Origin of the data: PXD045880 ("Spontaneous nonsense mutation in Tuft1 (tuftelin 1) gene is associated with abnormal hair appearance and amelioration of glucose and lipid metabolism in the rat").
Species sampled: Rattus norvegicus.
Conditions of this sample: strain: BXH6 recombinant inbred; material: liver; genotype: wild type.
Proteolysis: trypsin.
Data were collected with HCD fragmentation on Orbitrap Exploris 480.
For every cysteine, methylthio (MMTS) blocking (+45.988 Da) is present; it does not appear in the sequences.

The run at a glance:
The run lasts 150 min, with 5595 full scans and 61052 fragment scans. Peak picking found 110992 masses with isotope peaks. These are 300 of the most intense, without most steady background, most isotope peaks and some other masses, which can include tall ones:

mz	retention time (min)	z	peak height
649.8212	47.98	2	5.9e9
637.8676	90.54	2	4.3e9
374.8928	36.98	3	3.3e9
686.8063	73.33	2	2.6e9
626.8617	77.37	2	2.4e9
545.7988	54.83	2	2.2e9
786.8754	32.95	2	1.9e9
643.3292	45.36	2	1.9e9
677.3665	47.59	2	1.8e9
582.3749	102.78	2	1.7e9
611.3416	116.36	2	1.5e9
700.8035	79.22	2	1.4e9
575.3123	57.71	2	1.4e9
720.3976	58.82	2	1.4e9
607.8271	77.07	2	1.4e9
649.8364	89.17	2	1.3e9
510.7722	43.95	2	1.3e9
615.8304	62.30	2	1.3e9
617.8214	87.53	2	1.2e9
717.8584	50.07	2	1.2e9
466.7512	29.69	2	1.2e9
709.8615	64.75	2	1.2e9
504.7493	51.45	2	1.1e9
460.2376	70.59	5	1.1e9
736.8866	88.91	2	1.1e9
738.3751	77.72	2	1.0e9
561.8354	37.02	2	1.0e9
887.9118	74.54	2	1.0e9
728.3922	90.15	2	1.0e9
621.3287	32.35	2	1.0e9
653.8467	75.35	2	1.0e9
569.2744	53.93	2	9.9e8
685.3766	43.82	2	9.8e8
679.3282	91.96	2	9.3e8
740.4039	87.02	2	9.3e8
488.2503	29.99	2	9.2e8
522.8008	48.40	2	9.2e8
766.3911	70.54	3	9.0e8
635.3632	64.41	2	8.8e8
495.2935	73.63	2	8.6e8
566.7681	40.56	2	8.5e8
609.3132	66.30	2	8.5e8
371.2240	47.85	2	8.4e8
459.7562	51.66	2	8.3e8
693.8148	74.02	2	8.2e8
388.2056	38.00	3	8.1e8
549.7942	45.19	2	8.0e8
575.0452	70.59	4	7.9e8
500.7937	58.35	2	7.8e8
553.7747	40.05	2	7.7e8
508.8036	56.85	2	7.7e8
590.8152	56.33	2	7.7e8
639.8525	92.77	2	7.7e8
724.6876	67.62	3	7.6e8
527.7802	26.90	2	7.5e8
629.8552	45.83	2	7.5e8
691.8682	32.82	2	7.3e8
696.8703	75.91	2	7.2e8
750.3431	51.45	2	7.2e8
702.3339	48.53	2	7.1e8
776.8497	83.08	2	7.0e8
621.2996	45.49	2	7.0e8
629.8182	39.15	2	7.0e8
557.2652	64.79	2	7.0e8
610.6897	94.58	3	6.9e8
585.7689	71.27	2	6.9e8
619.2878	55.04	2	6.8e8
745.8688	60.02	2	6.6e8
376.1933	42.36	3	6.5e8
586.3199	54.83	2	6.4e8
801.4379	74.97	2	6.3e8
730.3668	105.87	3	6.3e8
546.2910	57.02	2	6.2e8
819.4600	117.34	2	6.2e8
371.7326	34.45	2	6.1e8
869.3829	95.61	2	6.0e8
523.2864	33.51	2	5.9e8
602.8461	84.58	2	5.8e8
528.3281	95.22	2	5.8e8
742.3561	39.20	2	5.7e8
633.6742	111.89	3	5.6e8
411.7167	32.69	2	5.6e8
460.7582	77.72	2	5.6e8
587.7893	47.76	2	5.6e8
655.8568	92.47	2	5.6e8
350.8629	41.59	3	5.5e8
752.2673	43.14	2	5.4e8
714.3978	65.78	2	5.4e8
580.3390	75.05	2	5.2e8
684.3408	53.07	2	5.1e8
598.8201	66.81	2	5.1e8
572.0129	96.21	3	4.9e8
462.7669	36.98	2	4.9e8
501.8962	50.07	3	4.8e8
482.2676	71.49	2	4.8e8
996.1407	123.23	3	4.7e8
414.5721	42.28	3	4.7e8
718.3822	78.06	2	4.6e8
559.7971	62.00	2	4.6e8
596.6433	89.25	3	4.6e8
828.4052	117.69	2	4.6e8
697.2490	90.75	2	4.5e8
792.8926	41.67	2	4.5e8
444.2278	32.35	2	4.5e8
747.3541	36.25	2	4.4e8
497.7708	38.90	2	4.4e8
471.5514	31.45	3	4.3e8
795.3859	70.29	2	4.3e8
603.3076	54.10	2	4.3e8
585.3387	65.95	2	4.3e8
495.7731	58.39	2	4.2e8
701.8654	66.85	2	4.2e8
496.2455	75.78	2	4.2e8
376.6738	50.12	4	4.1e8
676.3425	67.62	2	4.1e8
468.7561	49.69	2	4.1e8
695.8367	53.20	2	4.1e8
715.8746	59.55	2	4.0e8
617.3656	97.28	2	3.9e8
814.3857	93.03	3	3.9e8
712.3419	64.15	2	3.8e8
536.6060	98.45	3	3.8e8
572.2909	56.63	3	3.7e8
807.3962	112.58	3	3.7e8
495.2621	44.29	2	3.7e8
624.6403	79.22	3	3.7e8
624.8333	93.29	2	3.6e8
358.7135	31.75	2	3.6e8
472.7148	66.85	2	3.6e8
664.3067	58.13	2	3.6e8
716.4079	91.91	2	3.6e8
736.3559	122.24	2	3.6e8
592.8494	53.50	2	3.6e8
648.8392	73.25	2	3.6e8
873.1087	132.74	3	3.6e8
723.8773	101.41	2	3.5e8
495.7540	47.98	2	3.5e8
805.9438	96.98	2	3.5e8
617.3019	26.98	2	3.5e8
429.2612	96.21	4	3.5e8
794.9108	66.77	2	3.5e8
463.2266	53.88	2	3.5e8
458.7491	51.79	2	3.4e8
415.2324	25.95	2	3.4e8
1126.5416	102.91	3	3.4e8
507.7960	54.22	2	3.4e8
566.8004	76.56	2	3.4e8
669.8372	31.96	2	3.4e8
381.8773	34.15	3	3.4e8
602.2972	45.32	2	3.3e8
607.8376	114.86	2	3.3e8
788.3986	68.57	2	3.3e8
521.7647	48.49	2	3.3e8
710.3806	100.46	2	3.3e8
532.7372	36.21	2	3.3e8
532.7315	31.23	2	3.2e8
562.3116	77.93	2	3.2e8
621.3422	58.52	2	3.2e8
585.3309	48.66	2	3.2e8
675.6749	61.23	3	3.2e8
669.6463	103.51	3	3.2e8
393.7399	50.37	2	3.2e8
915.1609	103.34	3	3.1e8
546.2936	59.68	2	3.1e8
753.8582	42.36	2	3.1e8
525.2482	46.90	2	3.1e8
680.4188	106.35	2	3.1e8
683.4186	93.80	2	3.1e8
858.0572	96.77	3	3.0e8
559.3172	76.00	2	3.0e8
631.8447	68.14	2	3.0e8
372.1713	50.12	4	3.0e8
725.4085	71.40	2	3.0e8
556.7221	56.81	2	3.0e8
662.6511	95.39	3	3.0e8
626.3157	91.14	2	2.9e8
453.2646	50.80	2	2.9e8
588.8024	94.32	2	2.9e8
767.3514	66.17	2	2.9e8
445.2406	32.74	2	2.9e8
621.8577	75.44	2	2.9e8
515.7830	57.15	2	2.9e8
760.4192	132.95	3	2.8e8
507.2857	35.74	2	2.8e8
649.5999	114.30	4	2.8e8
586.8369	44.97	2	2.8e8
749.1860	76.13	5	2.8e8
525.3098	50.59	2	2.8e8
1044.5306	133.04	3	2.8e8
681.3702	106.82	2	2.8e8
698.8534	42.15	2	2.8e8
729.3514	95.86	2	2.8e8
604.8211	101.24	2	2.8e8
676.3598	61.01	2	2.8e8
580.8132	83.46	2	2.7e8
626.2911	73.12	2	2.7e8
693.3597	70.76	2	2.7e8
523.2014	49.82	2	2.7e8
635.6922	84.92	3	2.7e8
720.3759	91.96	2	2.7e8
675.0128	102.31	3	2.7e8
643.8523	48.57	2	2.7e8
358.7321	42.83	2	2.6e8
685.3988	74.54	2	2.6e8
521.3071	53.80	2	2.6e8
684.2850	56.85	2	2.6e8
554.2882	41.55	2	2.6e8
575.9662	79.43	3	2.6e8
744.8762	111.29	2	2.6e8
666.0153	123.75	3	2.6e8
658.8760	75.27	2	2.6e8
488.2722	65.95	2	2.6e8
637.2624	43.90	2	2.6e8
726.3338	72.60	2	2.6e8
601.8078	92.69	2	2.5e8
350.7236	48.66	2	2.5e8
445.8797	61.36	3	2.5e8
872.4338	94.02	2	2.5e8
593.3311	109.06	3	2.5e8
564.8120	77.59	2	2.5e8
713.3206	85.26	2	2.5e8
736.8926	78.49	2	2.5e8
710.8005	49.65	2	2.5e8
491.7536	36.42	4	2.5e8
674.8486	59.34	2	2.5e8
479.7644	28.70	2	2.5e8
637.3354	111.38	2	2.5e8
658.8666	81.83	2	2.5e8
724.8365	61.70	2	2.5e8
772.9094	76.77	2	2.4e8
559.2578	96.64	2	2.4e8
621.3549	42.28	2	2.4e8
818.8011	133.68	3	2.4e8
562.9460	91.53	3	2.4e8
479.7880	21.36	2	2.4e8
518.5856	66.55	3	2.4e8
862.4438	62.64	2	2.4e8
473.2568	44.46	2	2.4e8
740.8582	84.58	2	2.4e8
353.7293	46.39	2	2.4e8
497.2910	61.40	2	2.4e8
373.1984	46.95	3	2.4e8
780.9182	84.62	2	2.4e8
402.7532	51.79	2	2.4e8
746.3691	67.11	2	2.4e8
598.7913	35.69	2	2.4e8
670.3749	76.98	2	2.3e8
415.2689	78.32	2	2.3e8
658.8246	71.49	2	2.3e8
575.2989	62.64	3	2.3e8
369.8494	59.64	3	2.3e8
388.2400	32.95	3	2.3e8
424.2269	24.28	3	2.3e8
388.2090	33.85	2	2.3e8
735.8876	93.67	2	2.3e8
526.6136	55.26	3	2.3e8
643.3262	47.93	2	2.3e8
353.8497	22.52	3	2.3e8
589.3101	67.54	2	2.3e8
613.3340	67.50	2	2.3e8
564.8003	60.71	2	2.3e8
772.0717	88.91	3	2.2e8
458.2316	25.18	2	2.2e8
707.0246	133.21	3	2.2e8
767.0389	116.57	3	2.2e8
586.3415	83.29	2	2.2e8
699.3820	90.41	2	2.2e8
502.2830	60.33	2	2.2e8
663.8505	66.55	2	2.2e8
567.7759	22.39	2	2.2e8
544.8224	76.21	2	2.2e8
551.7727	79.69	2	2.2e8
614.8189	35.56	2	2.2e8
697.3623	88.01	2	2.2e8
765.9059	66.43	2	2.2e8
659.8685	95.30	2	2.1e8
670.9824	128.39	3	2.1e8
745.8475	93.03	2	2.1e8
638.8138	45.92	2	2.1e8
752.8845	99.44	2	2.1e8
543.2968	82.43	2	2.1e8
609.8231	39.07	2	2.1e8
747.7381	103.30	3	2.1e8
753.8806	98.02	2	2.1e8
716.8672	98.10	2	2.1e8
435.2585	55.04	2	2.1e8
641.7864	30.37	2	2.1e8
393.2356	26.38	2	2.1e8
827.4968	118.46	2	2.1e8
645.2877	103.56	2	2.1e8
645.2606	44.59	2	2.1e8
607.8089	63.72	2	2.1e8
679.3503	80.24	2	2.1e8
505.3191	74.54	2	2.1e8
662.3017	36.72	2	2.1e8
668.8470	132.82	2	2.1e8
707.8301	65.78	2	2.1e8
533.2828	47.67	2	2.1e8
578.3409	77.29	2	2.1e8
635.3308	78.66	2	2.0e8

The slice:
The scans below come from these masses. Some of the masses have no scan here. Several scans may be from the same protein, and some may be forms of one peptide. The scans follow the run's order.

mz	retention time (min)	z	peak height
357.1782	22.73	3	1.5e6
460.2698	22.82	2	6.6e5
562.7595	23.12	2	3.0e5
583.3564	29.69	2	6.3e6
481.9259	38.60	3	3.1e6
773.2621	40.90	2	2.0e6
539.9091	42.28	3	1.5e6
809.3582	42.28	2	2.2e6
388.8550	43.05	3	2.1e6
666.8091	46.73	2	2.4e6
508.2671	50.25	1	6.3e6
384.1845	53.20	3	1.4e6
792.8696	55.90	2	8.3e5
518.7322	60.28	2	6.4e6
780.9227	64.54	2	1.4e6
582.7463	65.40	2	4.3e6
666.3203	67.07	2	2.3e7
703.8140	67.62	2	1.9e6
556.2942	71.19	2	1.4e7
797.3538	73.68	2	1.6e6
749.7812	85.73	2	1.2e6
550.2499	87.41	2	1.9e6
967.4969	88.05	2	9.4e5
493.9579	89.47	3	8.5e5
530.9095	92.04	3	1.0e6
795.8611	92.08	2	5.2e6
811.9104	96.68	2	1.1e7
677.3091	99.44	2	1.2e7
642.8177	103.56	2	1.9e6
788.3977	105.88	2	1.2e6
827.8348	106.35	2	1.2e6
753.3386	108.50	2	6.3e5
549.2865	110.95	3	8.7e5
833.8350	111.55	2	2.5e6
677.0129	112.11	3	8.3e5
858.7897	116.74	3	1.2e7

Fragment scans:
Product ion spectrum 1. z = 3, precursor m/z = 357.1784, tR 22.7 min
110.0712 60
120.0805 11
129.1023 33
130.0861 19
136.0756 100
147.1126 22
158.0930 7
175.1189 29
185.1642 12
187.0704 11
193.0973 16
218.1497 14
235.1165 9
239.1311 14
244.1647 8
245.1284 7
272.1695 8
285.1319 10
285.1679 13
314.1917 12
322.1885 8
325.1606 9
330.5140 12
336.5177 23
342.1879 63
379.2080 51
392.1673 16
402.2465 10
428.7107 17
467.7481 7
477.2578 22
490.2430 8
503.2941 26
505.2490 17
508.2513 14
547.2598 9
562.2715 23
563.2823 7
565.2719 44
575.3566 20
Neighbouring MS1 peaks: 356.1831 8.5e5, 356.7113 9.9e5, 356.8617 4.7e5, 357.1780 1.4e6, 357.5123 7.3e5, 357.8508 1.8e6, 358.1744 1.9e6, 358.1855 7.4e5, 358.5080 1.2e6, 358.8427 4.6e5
Peaks accounted for:
y1	175.12
y2	322.19
y3	379.21
y4	508.25
y5	565.27
b2	285.17
b3	342.19
b4	505.25
b5	562.27
y1-17	158.09
y4-18	490.24
y5-18	547.26
b3-17	325.16
a3	314.19
a4	477.26
internal GE	187.07
imm(F)	120.08
imm(Y)	136.08
Top hit: RQGYGEGFR
How sure: 99%
From: Small COPII coat GTPase SAR1B (Sar1b, Q5HZY2)

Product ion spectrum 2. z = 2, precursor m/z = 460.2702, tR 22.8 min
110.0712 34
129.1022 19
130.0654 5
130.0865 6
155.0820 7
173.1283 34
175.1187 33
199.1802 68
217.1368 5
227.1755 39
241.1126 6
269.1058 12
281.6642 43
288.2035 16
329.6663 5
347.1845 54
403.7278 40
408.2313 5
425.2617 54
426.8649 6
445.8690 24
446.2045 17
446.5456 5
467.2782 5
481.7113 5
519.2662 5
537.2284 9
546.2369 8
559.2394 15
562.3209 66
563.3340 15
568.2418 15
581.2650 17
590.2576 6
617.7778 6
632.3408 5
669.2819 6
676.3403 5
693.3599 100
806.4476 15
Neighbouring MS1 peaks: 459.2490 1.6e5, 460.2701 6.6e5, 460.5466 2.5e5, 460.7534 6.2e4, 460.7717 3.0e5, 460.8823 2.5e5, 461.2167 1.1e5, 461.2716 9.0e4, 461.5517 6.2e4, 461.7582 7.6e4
Peaks accounted for:
y1	175.12
y2	288.20
y3	425.26
y4	562.32
y4^2+	281.66
y5	693.36
y5^2+	347.18
y6	806.45
y6^2+	403.73
b2	227.18
y3-17	408.23
y5-17	676.34
a2	199.18
internal MH-28	241.11
internal MH	269.11
imm(H)	110.07
Top hit: LLMHHIR
How sure: 99%
From: Dynamin-1-like protein (Dnm1l, O35303)

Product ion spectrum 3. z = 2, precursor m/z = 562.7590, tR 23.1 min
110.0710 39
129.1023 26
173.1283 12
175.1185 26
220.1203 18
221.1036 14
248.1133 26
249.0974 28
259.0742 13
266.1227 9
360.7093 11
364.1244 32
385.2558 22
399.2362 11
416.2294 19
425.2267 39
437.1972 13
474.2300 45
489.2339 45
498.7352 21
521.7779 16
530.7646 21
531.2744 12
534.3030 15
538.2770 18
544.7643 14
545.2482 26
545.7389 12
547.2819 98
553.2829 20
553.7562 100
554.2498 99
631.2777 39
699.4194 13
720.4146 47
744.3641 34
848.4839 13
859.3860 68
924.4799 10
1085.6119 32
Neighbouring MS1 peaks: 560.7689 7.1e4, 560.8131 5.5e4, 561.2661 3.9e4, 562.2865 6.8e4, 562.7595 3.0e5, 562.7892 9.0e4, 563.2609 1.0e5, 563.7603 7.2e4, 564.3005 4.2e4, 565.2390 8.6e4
Peaks accounted for:
y1	175.12
y3	437.20
y5	631.28
y6	744.36
y7	859.39
b2	266.12
b2-18	248.11
b2-17	249.10
b3-17	364.12
prec-18^2+	553.76
prec-17^2+	554.25
imm(H)	110.07
Top hit: QHDLGHMMR
How sure: 99%
From: Fibronectin (Fn1, P04937)

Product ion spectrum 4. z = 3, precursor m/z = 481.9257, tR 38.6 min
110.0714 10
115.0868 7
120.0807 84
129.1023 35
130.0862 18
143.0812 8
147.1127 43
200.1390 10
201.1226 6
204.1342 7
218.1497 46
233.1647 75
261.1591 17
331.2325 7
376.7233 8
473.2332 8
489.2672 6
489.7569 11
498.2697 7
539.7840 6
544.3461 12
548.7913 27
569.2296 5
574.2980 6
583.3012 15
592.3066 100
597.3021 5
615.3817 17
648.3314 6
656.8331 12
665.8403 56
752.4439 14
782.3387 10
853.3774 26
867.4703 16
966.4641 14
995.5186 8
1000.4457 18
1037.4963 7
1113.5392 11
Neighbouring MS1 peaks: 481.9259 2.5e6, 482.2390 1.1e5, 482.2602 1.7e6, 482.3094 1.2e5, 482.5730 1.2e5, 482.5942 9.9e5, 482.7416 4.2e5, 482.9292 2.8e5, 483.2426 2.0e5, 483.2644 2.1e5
Peaks accounted for:
y1	147.11
y2	261.16
b6	583.30
y1-18	129.10
y1-17	130.09
Top hit: DSGLLPLLQDMNK
How sure: 40%
Next best: another sequence or form - 60%
From: SHC-transforming protein 1 (Shc1, G3V8S2), if the peptide is right

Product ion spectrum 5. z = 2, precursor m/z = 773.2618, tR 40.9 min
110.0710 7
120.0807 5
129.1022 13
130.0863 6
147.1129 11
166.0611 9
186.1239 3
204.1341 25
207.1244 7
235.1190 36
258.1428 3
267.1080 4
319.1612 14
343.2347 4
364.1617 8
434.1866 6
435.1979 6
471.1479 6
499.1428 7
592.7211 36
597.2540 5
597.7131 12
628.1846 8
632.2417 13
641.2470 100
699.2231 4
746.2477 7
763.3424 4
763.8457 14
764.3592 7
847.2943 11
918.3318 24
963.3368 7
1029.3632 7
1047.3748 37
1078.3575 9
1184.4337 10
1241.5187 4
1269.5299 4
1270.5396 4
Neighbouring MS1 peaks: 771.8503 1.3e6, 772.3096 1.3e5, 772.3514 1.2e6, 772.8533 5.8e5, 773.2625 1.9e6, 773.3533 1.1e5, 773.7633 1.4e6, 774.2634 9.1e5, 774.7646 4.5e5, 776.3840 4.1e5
Peaks accounted for:
y1	147.11
y2	204.13
y3	319.16
y4	434.19
y5	597.25
y6	746.25
y7	847.29
y8	918.33
y9	1047.37
y10	1184.43
y10^2+	592.72
y11^2+	641.25
b4	499.14
b5	628.18
b6	699.22
y1-18	129.10
y1-17	130.09
y2-18	186.12
y9-18	1029.36
y11-18^2+	632.24
a4	471.15
internal PH-28	207.12
internal PH	235.12
internal HE	267.11
internal PHE	364.16
internal PHEA	435.20
imm(H)	110.07
Top hit: CDPHEATCYDDGK
How sure: 99%
From: Fibronectin (Fn1, P04937)

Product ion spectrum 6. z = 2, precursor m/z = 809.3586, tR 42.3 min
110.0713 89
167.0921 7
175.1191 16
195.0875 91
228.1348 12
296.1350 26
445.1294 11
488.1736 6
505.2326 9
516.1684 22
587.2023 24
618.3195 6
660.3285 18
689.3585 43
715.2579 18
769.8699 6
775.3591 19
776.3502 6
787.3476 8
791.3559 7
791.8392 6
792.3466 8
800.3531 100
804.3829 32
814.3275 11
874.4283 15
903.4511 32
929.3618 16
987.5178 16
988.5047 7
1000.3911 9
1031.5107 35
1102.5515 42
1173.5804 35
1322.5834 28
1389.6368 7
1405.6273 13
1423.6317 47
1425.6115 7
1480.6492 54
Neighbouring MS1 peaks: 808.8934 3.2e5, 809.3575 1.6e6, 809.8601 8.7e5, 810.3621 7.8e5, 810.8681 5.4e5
Peaks accounted for:
y1	175.12
y4	505.23
y5	618.32
y6	689.36
y7	804.38
y8	903.45
y9	1031.51
y10	1102.55
y11	1173.58
y12	1322.58
y13	1423.63
y14	1480.65
b2	195.09
b3	296.14
b4	445.13
b5	516.17
b6	587.20
b7	715.26
b8	814.33
b9	929.36
b10	1000.39
y7-17	787.35
y13-18	1405.63
a2	167.09
a5	488.17
prec-18^2+	800.35
internal QV	228.13
imm(H)	110.07
Top hit: HGTCAAQVDALNSER
How sure: 99%
From: Rnaset2 protein (Rnaset2, B5DF79)

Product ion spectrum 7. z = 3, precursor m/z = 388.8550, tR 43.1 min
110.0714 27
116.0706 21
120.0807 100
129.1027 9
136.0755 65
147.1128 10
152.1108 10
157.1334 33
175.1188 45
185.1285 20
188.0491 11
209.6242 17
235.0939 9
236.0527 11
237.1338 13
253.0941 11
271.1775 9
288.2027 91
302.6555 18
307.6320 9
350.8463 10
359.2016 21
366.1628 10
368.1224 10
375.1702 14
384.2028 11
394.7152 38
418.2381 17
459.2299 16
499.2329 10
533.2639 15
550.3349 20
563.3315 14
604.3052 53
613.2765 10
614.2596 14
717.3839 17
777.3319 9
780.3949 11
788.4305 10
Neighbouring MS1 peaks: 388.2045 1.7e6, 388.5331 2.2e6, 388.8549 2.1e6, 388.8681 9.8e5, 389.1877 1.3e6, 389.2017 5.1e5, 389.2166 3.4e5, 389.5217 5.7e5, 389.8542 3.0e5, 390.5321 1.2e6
Peaks accounted for:
y1	147.11
y2^2+	152.11
y3	418.24
y3^2+	209.62
y4	533.26
y5	604.31
y5^2+	302.66
y6	717.38
y6^2+	359.20
y7	788.43
y7^2+	394.72
y1-18	129.10
a2	236.05
Top hit: NCLALADDRK
How sure: 99%
From: Core histone macro-H2A.1 (Macroh2a1, Q02874)
Probably co-isolated: FVHDNYVIR, 3+, precursor 388.21. Ions: y1 175.12, y2 288.20, b3 384.20, b4 499.23, y4 550.33, b5 613.28

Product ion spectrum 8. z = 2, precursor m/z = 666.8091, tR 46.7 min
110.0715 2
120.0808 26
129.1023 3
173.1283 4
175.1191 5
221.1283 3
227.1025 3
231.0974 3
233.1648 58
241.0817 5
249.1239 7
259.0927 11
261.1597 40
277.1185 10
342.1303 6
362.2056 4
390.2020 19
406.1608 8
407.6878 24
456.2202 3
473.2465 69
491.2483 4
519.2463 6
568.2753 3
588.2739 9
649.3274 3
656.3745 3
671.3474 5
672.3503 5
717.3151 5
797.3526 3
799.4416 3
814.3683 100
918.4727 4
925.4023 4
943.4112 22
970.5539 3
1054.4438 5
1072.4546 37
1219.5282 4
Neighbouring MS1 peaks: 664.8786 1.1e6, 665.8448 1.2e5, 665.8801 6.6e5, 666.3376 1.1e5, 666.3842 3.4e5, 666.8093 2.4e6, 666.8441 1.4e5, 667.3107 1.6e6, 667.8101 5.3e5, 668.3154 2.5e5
Peaks accounted for:
y1	175.12
y4	473.25
y5	588.27
y6	717.32
y7	814.37
y7^2+	407.69
y8	943.41
y9	1072.45
y10	1219.53
b2	261.16
b3	390.20
b4	519.25
y4-17	456.22
y8-18	925.40
y9-18	1054.44
a2	233.16
a3	362.21
a4	491.25
internal EP	227.10
internal EE-28	231.10
internal EE-18	241.08
internal FE-28	249.12
internal EE	259.09
internal FE	277.12
internal PED	342.13
internal FEE	406.16
imm(F)	120.08
Top hit: LFEEPEDPSNR
How sure: 99%
From: Serine/threonine-protein phosphatase 2A 55 kDa regulatory subunit B alpha isoform (Ppp2r2a, P36876) (or a close relative)

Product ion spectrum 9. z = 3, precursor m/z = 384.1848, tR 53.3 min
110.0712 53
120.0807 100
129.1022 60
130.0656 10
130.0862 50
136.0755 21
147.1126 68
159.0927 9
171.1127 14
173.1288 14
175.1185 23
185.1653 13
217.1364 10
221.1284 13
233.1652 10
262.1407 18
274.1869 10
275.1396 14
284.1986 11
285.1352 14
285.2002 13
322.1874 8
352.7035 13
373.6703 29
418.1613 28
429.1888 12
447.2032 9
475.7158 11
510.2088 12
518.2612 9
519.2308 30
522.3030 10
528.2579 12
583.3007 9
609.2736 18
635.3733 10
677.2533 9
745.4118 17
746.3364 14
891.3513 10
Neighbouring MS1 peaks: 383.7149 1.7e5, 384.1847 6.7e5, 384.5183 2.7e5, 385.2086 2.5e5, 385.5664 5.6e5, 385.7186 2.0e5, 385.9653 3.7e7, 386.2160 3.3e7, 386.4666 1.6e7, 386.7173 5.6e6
Peaks accounted for:
y1	147.11
y2	262.14
y4	510.21
y5	609.27
y6	746.34
y6^2+	373.67
y7^2+	447.20
y8^2+	475.72
y9^2+	519.23
y1-18	129.10
y1-17	130.09
a2	173.13
internal FH	285.14
internal SGFH	429.19
imm(H)	110.07
imm(F)	120.08
Top hit: LSGFHVCVDK
How sure: 99%
From: EEF1A lysine methyltransferase 2 (Eef1akmt2, A0A8I5ZLB6)

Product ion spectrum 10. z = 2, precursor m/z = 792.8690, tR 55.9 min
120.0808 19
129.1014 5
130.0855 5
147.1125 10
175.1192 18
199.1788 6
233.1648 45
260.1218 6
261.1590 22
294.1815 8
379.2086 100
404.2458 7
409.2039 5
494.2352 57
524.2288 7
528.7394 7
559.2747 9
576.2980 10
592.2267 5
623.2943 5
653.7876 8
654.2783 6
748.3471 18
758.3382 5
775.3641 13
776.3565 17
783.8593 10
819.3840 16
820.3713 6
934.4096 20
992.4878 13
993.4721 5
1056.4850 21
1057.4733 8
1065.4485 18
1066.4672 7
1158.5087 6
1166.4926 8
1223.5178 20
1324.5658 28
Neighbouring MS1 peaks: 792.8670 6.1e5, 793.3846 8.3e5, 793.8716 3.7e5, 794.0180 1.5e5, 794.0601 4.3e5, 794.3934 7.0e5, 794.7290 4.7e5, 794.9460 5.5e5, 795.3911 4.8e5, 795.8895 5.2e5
Peaks accounted for:
y1	147.11
y4	404.25
y6	576.30
y8	748.35
y9	819.38
y10	934.41
y11	1065.45
y12	1166.49
y13	1223.52
y14	1324.57
b2	261.16
y1-18	129.10
y1-17	130.09
y6-17	559.27
y11-18^2+	524.23
y14-18^2+	653.79
y14-17^2+	654.28
a2	233.16
prec-18^2+	783.86
internal TGT	260.12
imm(F)	120.08
Top hit: FITGTMDAGDGDSAVK
How sure: 99%
From: Golgin B1 (Golgb1, G3V6A8)

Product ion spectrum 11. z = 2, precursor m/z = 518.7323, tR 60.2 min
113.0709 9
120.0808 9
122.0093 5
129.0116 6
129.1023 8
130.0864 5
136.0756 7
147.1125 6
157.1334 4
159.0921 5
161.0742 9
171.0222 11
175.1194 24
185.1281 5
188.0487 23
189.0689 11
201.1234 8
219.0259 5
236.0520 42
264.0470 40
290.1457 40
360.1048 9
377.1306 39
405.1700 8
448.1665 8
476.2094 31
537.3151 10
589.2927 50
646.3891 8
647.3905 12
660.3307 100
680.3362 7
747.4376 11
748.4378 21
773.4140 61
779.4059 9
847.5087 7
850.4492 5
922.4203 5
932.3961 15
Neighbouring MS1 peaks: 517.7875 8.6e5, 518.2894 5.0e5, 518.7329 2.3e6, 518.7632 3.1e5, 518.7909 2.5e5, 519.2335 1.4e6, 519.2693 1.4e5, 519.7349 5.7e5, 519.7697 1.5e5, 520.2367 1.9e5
Compared with scan 7, this peptide measures about 128.09 Da lighter. Moved by the same mass: that scan's y3 to 290.15 (y2 here), y4 to 405.17 (y3 here), y5 to 476.21 (y4 here), y6 to 589.29 (y5 here), y7 to 660.33 (y6 here).
Peaks accounted for:
y1	175.12
y2	290.15
y3	405.17
y4	476.21
y5	589.29
y6	660.33
y7	773.41
b2	264.05
b3	377.13
b4	448.17
b3-17	360.10
a2	236.05
internal LA-28	157.13
internal LA	185.13
Top hit: NCLALADDR
How sure: 99%
From: Core histone macro-H2A.1 (Macroh2a1, Q02874)

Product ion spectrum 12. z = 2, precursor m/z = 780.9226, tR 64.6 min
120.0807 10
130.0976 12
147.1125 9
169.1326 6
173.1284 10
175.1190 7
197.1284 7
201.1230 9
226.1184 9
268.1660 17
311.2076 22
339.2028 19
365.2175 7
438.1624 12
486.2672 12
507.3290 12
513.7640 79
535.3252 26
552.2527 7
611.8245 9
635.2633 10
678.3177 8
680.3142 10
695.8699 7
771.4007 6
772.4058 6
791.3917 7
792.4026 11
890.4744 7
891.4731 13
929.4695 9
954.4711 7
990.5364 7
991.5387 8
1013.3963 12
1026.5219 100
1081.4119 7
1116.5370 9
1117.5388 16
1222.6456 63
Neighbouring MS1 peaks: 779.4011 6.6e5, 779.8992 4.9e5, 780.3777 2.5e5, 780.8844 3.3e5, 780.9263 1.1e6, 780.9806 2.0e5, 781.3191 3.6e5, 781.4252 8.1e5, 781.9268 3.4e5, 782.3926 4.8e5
Peaks accounted for:
y1	175.12
y9	929.47
y10	1026.52
y10^2+	513.76
y12	1222.65
y12^2+	611.82
y14^2+	695.87
b3	268.17
b4	339.20
b6	535.33
a4	311.21
a6	507.33
prec-17^2+	772.41
internal PV-28	169.13
internal SL-28	173.13
internal PV	197.13
internal SL	201.12
internal GPA	226.12
internal PAPV	365.22
Top hit: LGPAPVPPGSLSPESR
How sure: 90%
From: ADP-dependent glucokinase (Adpgk, G3V784)

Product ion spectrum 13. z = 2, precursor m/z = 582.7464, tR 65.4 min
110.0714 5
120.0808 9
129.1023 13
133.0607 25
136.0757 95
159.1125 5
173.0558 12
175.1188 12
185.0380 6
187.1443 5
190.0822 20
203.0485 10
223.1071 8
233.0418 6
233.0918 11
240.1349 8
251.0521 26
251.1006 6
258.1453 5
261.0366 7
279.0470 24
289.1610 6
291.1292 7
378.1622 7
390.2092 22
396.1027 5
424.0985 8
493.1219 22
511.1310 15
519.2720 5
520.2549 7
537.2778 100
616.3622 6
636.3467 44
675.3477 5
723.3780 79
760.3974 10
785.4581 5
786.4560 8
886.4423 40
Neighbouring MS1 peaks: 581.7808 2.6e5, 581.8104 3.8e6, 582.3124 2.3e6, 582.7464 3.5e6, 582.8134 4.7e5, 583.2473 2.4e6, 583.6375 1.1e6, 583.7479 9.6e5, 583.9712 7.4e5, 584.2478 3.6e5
Peaks accounted for:
y1	175.12
y2	289.16
y3	390.21
y4	537.28
y5	636.35
y6	723.38
y7	886.44
b2	279.05
y4-18	519.27
y4-17	520.25
b2-18	261.04
b3-18	424.10
b4-18	511.13
a2	251.05
internal YS-28	223.11
internal YS-18	233.09
internal YS	251.10
imm(F)	120.08
imm(Y)	136.08
Top hit: ECYSVFTNR
How sure: 99%
From: Cytochrome P450 3A18 (Cyp3a18, Q64581)

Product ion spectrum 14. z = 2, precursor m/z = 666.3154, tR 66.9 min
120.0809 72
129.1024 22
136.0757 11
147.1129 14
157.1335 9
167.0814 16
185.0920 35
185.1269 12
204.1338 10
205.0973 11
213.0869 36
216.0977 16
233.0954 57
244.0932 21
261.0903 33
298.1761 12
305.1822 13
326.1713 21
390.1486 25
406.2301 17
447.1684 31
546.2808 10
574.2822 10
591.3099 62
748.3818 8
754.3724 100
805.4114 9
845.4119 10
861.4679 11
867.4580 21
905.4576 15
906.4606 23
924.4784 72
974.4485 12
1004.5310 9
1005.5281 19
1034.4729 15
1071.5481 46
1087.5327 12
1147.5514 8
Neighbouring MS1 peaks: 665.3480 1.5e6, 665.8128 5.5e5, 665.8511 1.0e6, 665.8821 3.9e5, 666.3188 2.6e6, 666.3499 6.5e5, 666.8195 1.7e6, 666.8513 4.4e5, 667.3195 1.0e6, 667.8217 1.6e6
Peaks accounted for:
y1	147.11
y2	204.13
y3	305.18
y4	406.23
y6	591.31
y7	754.37
y8	867.46
y9	924.48
y10	1071.55
b2	261.09
y1-18	129.10
y6-17	574.28
y9-18	906.46
b3-18	390.15
b4-18	447.17
a2	233.10
internal FG	205.10
imm(F)	120.08
imm(Y)	136.08
Top hit: EMFGLYGQTTGK
How sure: 90%
From: Small COPII coat GTPase SAR1B (Sar1b, Q5HZY2)

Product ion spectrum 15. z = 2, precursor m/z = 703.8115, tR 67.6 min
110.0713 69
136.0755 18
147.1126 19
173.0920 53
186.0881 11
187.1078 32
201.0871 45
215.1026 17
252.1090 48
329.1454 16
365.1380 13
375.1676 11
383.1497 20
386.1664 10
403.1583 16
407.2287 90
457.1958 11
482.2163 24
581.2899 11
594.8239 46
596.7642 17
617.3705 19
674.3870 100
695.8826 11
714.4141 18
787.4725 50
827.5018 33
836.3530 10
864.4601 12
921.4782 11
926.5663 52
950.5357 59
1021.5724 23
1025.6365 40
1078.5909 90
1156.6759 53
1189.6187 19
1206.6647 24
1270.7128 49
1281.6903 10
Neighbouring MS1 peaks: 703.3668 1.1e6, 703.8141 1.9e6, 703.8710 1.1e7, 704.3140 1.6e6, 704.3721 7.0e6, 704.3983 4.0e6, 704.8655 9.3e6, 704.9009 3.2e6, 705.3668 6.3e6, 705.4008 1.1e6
Peaks accounted for:
y1	147.11
y6	836.35
y10^2+	596.76
b2	215.10
a2	187.11
imm(H)	110.07
Top hit: DVAGDIFHQQCK
How sure: 90%
From: Glucose-6-phosphate 1-dehydrogenase (G6pdx, P05370)
Probably co-isolated: HNMVVISPILER, 2+, precursor 704.40. Ions: b2 252.11, b3 383.15, b4 482.22, b5 581.29, y6 714.41, y7 827.50, y8 926.57, y9 1025.64, y10 1156.68, y11 1270.71

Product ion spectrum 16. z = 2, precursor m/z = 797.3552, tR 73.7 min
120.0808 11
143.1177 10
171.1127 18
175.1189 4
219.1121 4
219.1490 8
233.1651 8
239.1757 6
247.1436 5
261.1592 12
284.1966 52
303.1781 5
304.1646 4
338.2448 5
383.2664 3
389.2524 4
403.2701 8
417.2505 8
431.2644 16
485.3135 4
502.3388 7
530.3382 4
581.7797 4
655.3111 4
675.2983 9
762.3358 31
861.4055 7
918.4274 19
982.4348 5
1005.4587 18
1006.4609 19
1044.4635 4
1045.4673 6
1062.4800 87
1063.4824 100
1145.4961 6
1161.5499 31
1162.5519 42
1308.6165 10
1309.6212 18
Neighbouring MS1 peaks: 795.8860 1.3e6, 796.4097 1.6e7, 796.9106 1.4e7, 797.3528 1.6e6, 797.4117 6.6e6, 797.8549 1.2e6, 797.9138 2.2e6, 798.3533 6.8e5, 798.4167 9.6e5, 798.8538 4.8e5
Peaks accounted for:
y9	982.43
y10	1145.50
b2	219.11
imm(F)	120.08
Top hit: FATEYCNTIEGTAK
How sure: 60%
Next best: another sequence or form - 40%
From: Dynamin-1-like protein (Dnm1l, O35303), if the peptide is right

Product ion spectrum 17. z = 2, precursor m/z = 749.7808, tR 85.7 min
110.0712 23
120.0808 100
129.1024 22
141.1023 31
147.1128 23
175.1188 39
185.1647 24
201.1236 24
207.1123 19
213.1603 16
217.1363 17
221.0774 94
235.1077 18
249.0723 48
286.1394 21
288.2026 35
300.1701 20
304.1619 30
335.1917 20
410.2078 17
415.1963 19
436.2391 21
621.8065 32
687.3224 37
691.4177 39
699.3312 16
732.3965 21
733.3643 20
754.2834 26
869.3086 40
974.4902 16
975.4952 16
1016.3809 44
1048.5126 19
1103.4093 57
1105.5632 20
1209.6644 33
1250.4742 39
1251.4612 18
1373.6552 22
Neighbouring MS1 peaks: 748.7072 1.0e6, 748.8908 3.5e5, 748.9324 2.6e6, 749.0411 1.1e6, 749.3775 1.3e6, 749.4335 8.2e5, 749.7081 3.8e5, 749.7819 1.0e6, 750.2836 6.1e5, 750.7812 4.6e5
Peaks accounted for:
y1	147.11
y6	754.28
y7	869.31
y8	1016.38
y9	1103.41
y10	1250.47
b2	249.07
y1-18	129.10
a2	221.08
imm(F)	120.08
Top hit: CVFSFDSNCQEK
How sure: 99%
From: Cytochrome P450 4F1 (Cyp4f1, P33274) (or a close relative)

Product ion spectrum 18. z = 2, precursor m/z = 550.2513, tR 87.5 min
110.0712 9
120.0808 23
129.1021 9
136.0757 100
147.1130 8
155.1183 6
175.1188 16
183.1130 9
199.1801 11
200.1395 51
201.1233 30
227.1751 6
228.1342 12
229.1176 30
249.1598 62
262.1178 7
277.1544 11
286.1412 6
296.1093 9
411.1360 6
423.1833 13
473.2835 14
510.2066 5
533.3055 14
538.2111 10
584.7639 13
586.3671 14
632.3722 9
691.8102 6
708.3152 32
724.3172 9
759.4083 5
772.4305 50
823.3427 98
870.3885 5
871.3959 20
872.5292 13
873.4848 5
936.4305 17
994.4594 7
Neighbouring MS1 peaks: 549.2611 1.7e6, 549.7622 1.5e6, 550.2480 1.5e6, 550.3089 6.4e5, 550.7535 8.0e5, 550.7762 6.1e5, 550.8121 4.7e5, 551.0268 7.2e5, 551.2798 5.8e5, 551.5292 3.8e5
Peaks accounted for:
y1	175.12
y3	423.18
y4	538.21
y6	708.32
y7	823.34
y8	936.43
b2	277.15
a2	249.16
internal LD-28	201.12
internal LD	229.12
internal LDG	286.14
imm(Y)	136.08
Top hit: YLDGLDVCR
How sure: 99%
From: Vitamin K-dependent gamma-carboxylase (Ggcx, O88496)

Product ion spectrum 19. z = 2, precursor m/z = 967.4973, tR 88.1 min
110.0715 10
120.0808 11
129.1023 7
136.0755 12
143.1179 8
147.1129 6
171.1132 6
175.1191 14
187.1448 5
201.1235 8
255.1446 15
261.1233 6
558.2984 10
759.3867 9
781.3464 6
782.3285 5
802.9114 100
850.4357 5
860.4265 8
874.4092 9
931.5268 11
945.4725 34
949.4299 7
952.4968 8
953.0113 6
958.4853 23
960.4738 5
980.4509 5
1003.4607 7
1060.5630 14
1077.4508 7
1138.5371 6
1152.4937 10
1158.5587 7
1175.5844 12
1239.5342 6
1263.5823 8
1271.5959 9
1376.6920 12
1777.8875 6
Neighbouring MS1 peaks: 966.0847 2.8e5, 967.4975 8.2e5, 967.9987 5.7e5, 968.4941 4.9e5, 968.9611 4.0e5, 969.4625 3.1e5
Peaks accounted for:
y1	175.12
y5	558.30
y8	931.53
y9	1060.56
y10	1175.58
y13^2+	802.91
y14^2+	860.43
b6	759.39
b7	874.41
b8	1003.46
b10	1263.58
b11	1376.69
y2-17	255.14
y10-17	1158.56
a2	187.14
prec-18^2+	958.49
imm(F)	120.08
Top hit: TLDSWRDEFLIQASPR
How sure: 99%
From: Ras-related protein Rab-7a (Rab7a, P09527)

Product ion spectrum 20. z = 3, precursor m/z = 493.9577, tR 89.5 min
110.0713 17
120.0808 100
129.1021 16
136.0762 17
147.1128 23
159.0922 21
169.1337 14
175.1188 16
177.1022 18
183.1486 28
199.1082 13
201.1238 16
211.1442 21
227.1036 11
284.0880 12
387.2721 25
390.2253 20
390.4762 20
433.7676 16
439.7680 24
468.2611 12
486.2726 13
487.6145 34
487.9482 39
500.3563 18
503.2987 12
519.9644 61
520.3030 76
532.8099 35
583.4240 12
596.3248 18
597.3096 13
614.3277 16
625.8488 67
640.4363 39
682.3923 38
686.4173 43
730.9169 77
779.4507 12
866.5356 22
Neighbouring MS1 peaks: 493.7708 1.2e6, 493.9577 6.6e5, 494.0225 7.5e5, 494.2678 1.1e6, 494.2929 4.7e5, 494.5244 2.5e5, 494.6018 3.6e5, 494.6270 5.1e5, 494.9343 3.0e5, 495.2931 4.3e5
Peaks accounted for:
y1	147.11
y5	583.42
y6	640.44
y8	866.54
y8^2+	433.77
b4	486.27
b5	614.33
y1-18	129.10
b4-18	468.26
b5-18	596.32
b5-17	597.31
prec-18^3+	487.95
imm(F)	120.08
Top hit: QPIFQPEGPIILK
How sure: 90%
From: Cytochrome P450 3A18 (Cyp3a18, Q64581)

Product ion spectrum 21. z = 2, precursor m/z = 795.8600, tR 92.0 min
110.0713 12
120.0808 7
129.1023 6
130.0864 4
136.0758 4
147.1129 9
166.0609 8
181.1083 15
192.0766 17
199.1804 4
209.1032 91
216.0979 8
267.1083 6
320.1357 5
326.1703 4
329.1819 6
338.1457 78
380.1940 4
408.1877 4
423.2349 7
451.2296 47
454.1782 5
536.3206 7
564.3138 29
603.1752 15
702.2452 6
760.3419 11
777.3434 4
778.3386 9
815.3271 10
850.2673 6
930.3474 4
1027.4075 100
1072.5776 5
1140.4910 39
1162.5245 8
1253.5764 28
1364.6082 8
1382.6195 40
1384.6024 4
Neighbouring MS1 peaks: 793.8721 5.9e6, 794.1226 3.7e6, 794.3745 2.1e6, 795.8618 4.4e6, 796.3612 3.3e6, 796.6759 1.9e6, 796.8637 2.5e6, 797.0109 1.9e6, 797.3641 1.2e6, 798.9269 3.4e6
Peaks accounted for:
y1	147.11
y4	454.18
y5	603.18
y6	702.25
y7	815.33
y8	930.35
y9	1027.41
y10	1140.49
y11	1253.58
y12	1382.62
y13^2+	760.34
b2	209.10
b3	338.15
b4	451.23
b5	564.31
y1-18	129.10
y1-17	130.09
y12-18	1364.61
b3-18	320.14
a2	181.11
a4	423.23
a5	536.32
internal HE	267.11
internal LPD	326.17
internal HEI	380.19
imm(H)	110.07
Top hit: AHEILPDLVCCSAK
How sure: 99%
From: T-complex protein 1 subunit theta (Cct8, D4ACB8)

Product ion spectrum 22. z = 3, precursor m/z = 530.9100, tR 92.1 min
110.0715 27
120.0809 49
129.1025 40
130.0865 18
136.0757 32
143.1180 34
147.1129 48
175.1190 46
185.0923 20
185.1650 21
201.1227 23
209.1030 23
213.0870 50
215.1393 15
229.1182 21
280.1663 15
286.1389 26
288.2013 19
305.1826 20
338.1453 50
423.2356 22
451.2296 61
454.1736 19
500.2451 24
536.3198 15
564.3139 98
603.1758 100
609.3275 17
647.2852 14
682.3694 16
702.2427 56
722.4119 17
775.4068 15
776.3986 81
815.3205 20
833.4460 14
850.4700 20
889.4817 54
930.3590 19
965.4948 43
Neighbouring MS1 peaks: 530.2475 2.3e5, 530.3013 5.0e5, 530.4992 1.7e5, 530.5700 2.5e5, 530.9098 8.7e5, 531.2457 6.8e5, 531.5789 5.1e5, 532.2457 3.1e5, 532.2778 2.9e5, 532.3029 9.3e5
Same neutral mass as scan 21, at another charge and at about the same time. The peaks in common include scan 21's b4, b5, y1, y4, y5, y6, y7 and y8.
Peaks accounted for:
y1	147.11
y3	305.18
y4	454.17
y5	603.18
y6	702.24
y7	815.32
y8	930.36
b2	209.10
b3	338.15
b4	451.23
b5	564.31
b7	776.40
b8	889.48
y1-18	129.10
y1-17	130.09
y2-17	201.12
a4	423.24
a5	536.32
internal PD-28	185.09
internal PD	213.09
internal DL	229.12
imm(H)	110.07
Top hit: AHEILPDLVCCSAK
How sure: 99%
From: T-complex protein 1 subunit theta (Cct8, D4ACB8)

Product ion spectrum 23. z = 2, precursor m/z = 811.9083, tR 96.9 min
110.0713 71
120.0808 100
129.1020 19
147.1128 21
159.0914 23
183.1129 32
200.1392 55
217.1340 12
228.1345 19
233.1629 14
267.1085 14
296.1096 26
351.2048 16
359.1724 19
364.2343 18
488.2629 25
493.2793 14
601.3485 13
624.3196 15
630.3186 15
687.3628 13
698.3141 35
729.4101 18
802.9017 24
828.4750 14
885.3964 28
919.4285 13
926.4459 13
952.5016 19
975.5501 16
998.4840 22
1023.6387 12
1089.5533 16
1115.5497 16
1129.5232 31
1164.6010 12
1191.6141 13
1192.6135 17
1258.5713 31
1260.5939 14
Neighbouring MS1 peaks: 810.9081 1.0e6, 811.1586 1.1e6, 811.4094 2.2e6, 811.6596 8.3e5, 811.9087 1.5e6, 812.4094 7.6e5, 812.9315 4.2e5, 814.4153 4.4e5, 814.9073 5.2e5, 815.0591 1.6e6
Peaks accounted for:
y1	147.11
y2	296.11
y8	952.50
y9	1089.55
b8	919.43
b10	1115.55
y1-18	129.10
y6-17	687.36
prec-18^2+	802.90
imm(H)	110.07
imm(F)	120.08
Top hit: EGVTFHFTPVLVCK
How sure: 90%
From: ADP-dependent glucokinase (Adpgk, G3V784)
Probably co-isolated: LLHEMILVCDAYR, 2+, precursor 811.40. Ions: b3 364.23, b4 493.28, b5 624.32, y7 885.40, y8 998.48, y9 1129.52

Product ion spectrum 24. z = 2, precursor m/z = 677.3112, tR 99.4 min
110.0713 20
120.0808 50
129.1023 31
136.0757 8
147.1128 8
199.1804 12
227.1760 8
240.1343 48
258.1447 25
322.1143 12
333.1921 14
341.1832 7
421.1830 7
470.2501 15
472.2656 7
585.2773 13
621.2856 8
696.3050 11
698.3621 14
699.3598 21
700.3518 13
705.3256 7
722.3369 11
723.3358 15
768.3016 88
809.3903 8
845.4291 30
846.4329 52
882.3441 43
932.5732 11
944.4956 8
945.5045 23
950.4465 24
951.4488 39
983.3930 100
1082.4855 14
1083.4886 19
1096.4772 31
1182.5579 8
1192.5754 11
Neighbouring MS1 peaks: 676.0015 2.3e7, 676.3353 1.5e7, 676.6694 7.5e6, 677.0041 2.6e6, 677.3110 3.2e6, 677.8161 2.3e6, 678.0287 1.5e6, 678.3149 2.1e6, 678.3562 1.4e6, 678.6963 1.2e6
Peaks accounted for:
y6	768.30
y7	882.34
y8	983.39
y9	1096.48
b3	258.14
b3-18	240.13
Top hit: GSIITNPCVVCR
How sure: 90%
From: DnaJ homolog subfamily A member 3, mitochondrial (Dnaja3, A6K4R9)

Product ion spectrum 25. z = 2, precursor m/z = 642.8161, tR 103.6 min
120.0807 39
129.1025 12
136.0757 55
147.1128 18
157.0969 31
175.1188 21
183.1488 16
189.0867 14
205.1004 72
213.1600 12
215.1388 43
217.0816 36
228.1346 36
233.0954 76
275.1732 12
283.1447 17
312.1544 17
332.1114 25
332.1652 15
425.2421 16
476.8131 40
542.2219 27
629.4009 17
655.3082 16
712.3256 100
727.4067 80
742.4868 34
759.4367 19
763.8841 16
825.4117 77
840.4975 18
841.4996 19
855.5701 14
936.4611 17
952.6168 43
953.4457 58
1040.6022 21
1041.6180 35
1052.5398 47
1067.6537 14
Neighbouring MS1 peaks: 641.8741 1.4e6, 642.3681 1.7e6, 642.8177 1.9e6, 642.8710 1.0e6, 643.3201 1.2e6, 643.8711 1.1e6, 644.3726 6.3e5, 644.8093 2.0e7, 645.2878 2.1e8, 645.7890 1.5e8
Peaks accounted for:
y1	175.12
y4	542.22
y5	655.31
y6	712.33
y7	825.41
y9	1052.54
b2	233.10
b3	332.17
a2	205.10
imm(F)	120.08
Top hit: TMVQLGICAFR
How sure: 99%
From: Eukaryotic translation initiation factor 3 subunit C (Eif3c, B5DFC8)

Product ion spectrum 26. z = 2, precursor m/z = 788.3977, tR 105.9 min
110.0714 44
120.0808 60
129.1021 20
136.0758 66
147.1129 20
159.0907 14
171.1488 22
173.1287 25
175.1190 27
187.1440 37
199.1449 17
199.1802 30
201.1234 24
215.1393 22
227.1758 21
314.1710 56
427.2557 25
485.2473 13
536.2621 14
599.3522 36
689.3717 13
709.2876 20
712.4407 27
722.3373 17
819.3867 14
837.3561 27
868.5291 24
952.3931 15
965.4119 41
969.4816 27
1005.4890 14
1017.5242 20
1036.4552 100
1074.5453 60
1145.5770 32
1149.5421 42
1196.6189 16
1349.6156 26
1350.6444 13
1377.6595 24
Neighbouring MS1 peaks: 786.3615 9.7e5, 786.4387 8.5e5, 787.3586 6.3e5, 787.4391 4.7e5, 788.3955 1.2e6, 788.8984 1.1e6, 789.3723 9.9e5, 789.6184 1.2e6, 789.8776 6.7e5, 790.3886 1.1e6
Peaks accounted for:
y1	175.12
y4	536.26
y6	722.34
y7	837.36
y8	965.41
y9	1036.46
y10	1149.54
y12	1377.66
b2	199.14
b3	314.17
b4	427.26
a2	171.15
Top hit: VVDLLAQDADIVCR
How sure: 99%
From: Adenylosuccinate synthetase isozyme 2 (Adss2, A6JGD7)

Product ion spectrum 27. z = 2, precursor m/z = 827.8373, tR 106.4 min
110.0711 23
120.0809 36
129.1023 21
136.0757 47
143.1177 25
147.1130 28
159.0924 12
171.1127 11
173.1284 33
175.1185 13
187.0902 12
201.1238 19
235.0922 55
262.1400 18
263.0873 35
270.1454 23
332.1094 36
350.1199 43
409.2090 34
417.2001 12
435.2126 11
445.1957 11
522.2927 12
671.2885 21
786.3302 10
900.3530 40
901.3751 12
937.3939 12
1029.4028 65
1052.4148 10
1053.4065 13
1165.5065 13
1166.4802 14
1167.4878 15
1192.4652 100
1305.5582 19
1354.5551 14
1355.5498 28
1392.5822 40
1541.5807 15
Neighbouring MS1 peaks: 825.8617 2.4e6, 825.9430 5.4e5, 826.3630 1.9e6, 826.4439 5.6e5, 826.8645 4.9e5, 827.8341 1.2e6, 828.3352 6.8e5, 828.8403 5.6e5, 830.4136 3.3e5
Peaks accounted for:
y1	147.11
y2	262.14
y3	409.21
y4	522.29
y5	671.29
y7	900.35
y8	1029.40
y9	1192.47
y10	1305.56
y11	1392.58
y12	1541.58
b2	263.09
b3	350.12
y1-18	129.10
b3-18	332.11
b4-18	445.20
a2	235.09
internal SL-28	173.13
internal SL	201.12
imm(F)	120.08
imm(Y)	136.08
Top hit: LCSLYENDCIFDK
How sure: 99%
From: Serine/threonine-protein phosphatase 2A 55 kDa regulatory subunit B alpha isoform (Ppp2r2a, P36876) (or a close relative)

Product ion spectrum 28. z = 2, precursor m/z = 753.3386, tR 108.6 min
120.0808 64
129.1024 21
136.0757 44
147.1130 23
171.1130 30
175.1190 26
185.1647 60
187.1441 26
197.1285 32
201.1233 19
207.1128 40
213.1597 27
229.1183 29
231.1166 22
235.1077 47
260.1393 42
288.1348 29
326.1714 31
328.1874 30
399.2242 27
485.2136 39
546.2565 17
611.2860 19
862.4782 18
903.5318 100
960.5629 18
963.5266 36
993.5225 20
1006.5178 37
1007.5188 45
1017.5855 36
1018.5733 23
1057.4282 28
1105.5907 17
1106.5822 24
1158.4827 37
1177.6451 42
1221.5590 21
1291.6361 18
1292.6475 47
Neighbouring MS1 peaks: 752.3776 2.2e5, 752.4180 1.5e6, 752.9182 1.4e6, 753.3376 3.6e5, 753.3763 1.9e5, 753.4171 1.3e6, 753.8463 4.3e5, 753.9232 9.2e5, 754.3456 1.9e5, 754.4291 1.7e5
Peaks accounted for:
y1	147.11
y9	1057.43
y10	1158.48
b2	235.11
y1-18	129.10
a2	207.11
imm(F)	120.08
Top hit: SFLTAEDCFELGK
How sure: 90%
From: Prolyl 4-hydroxylase subunit alpha-1 (P4ha1, P54001)

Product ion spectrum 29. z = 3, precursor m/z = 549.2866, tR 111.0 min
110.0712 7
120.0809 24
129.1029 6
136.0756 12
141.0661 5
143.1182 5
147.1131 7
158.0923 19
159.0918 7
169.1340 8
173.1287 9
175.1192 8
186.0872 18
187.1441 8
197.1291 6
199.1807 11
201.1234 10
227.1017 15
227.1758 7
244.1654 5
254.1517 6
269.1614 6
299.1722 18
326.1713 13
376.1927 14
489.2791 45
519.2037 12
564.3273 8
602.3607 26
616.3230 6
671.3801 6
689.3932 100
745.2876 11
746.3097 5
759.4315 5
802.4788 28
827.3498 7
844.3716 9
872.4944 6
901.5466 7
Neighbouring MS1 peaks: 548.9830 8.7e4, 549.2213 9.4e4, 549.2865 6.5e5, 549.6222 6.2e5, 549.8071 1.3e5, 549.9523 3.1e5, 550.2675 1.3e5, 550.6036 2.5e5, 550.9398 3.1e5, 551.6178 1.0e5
Peaks accounted for:
y1	175.12
y3	376.19
y4	489.28
y5	602.36
y6	689.39
y7	802.48
y8	901.55
y10^2+	564.33
b2	186.09
b3	299.17
b5	519.20
b8	844.37
y6-18	671.38
b8-17	827.35
a2	158.09
internal IS-28	173.13
internal LI-28	199.18
internal IS	201.12
internal PE	227.10
internal LI	227.18
internal PEV	326.17
Top hit: NALCAPEVISLINSR
How sure: 99%
From: FAS-associated factor 2 (rCG_24095, A6KAX8)

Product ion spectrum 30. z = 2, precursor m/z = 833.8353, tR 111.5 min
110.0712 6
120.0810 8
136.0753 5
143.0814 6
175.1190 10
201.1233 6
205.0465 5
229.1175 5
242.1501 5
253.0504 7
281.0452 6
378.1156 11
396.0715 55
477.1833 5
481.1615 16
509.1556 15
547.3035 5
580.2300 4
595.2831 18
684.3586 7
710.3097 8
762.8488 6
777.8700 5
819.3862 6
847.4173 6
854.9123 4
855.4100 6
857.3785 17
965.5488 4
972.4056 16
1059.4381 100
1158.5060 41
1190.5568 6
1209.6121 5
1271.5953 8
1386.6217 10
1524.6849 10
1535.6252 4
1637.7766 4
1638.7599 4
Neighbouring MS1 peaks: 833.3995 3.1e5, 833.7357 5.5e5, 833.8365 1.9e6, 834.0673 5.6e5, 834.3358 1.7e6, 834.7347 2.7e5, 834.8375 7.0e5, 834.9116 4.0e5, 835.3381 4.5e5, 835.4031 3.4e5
Peaks accounted for:
y1	175.12
y5	595.28
y6	710.31
y7	857.38
y8	972.41
y9	1059.44
y10	1158.51
y11	1271.60
y12	1386.62
y13	1535.63
b2	281.05
b3	396.07
b4	509.16
a2	253.05
a4	481.16
internal DL-28	201.12
internal DL	229.12
internal CDL	378.12
internal CDLV	477.18
imm(F)	120.08
Top hit: MCDLVSDFDGFSER
How sure: 99%
From: Adenylosuccinate synthetase isozyme 2 (Adss2, A6JGD7)

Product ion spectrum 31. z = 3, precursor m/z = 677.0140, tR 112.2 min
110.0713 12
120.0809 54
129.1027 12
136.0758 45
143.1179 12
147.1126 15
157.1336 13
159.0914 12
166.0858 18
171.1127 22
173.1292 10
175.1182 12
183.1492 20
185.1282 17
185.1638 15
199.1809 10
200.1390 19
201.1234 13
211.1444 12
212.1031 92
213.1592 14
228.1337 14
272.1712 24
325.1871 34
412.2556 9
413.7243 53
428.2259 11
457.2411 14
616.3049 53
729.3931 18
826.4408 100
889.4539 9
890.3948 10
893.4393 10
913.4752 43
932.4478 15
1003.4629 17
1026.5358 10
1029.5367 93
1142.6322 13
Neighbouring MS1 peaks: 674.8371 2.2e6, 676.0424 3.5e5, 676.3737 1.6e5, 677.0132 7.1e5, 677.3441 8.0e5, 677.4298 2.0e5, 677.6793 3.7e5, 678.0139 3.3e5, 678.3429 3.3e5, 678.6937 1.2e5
Peaks accounted for:
y1	175.12
y2	272.17
y5	616.30
y6	729.39
y7	826.44
y7^2+	413.72
y8	913.48
y8^2+	457.24
b2	185.13
b4	412.26
b9	1003.46
a2	157.13
Top hit: IALNLEECALSPISQEPR
How sure: 99%
From: Opioid growth factor receptor (Ogfr, Q9QXY4)

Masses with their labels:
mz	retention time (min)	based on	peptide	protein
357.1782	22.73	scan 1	RQGYGEGFR	Sar1b
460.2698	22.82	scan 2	LLMHHIR	Dnm1l
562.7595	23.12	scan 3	QHDLGHMMR	Fn1
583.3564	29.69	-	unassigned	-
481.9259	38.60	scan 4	DSGLLPLLQDMNK (only a guess)	Shc1, if the peptide is right
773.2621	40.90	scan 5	CDPHEATCYDDGK	Fn1
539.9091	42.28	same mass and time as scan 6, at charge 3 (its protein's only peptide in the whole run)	HGTCAAQVDALNSER	Rnaset2 (rests on one peptide)
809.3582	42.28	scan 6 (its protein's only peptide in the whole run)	HGTCAAQVDALNSER	Rnaset2 (rests on one peptide)
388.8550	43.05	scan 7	NCLALADDRK	Macroh2a1
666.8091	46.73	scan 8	LFEEPEDPSNR	Ppp2r2a (or a close relative)
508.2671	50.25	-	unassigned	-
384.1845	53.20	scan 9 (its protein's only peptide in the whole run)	LSGFHVCVDK	Eef1akmt2 (rests on one peptide)
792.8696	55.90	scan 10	FITGTMDAGDGDSAVK	Golgb1
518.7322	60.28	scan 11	NCLALADDR	Macroh2a1
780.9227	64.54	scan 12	LGPAPVPPGSLSPESR	Adpgk
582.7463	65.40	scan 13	ECYSVFTNR	Cyp3a18
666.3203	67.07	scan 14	EMFGLYGQTTGK	Sar1b
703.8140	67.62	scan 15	DVAGDIFHQQCK	G6pdx
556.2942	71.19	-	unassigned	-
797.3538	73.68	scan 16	FATEYCNTIEGTAK (uncertain)	Dnm1l, if the peptide is right
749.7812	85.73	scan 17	CVFSFDSNCQEK	Cyp4f1 (or a close relative)
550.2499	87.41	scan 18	YLDGLDVCR	Ggcx
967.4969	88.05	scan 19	TLDSWRDEFLIQASPR	Rab7a
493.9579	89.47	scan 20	QPIFQPEGPIILK	Cyp3a18
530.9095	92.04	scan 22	AHEILPDLVCCSAK	Cct8
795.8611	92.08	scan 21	AHEILPDLVCCSAK	Cct8
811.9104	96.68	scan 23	EGVTFHFTPVLVCK	Adpgk
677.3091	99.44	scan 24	GSIITNPCVVCR	Dnaja3
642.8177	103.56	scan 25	TMVQLGICAFR	Eif3c
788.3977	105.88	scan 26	VVDLLAQDADIVCR	Adss2
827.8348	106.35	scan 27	LCSLYENDCIFDK	Ppp2r2a (or a close relative)
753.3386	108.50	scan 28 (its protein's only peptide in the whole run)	SFLTAEDCFELGK	P4ha1 (rests on one peptide)
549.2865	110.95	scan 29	NALCAPEVISLINSR	FAS-associated factor 2 (A6KAX8)
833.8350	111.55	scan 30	MCDLVSDFDGFSER	Adss2
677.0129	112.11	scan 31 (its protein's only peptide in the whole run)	IALNLEECALSPISQEPR	Ogfr (rests on one peptide)
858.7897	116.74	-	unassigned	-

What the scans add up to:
- Scans 1 and 14: 2 peptides of Small COPII coat GTPase SAR1B (Sar1b, Q5HZY2). These scans cover residues 149-160 and 183-191 of its 198 residues.
- Scans 3 and 5: 2 peptides of Fibronectin (Fn1, P04937). These scans cover residues 487-495 and 2378-2390 of its 2477 residues.
- Scans 7 and 11: 2 peptides of Core histone macro-H2A.1 (Macroh2a1, Q02874). These scans cover residues 292-301 of its 368 residues.
- Scans 8 and 27: 2 peptides of Serine/threonine-protein phosphatase 2A 55 kDa regulatory subunit B alpha isoform (Ppp2r2a, P36876). These scans cover residues 268-278 and 333-345 of its 447 residues. Each could also come from a close relative.
- Scans 12 and 23: 2 peptides of ADP-dependent glucokinase (Adpgk, G3V784). These scans cover residues 41-56 and 458-471 of its 496 residues.
- Scans 13 and 20: 2 peptides of Cytochrome P450 3A18 (Cyp3a18, Q64581). These scans cover residues 97-105 and 480-492 of its 497 residues.
- Scans 26 and 30: 2 peptides of Adenylosuccinate synthetase isozyme 2 (Adss2, A6JGD7). These scans cover residues 46-59 and 181-194 of its 456 residues.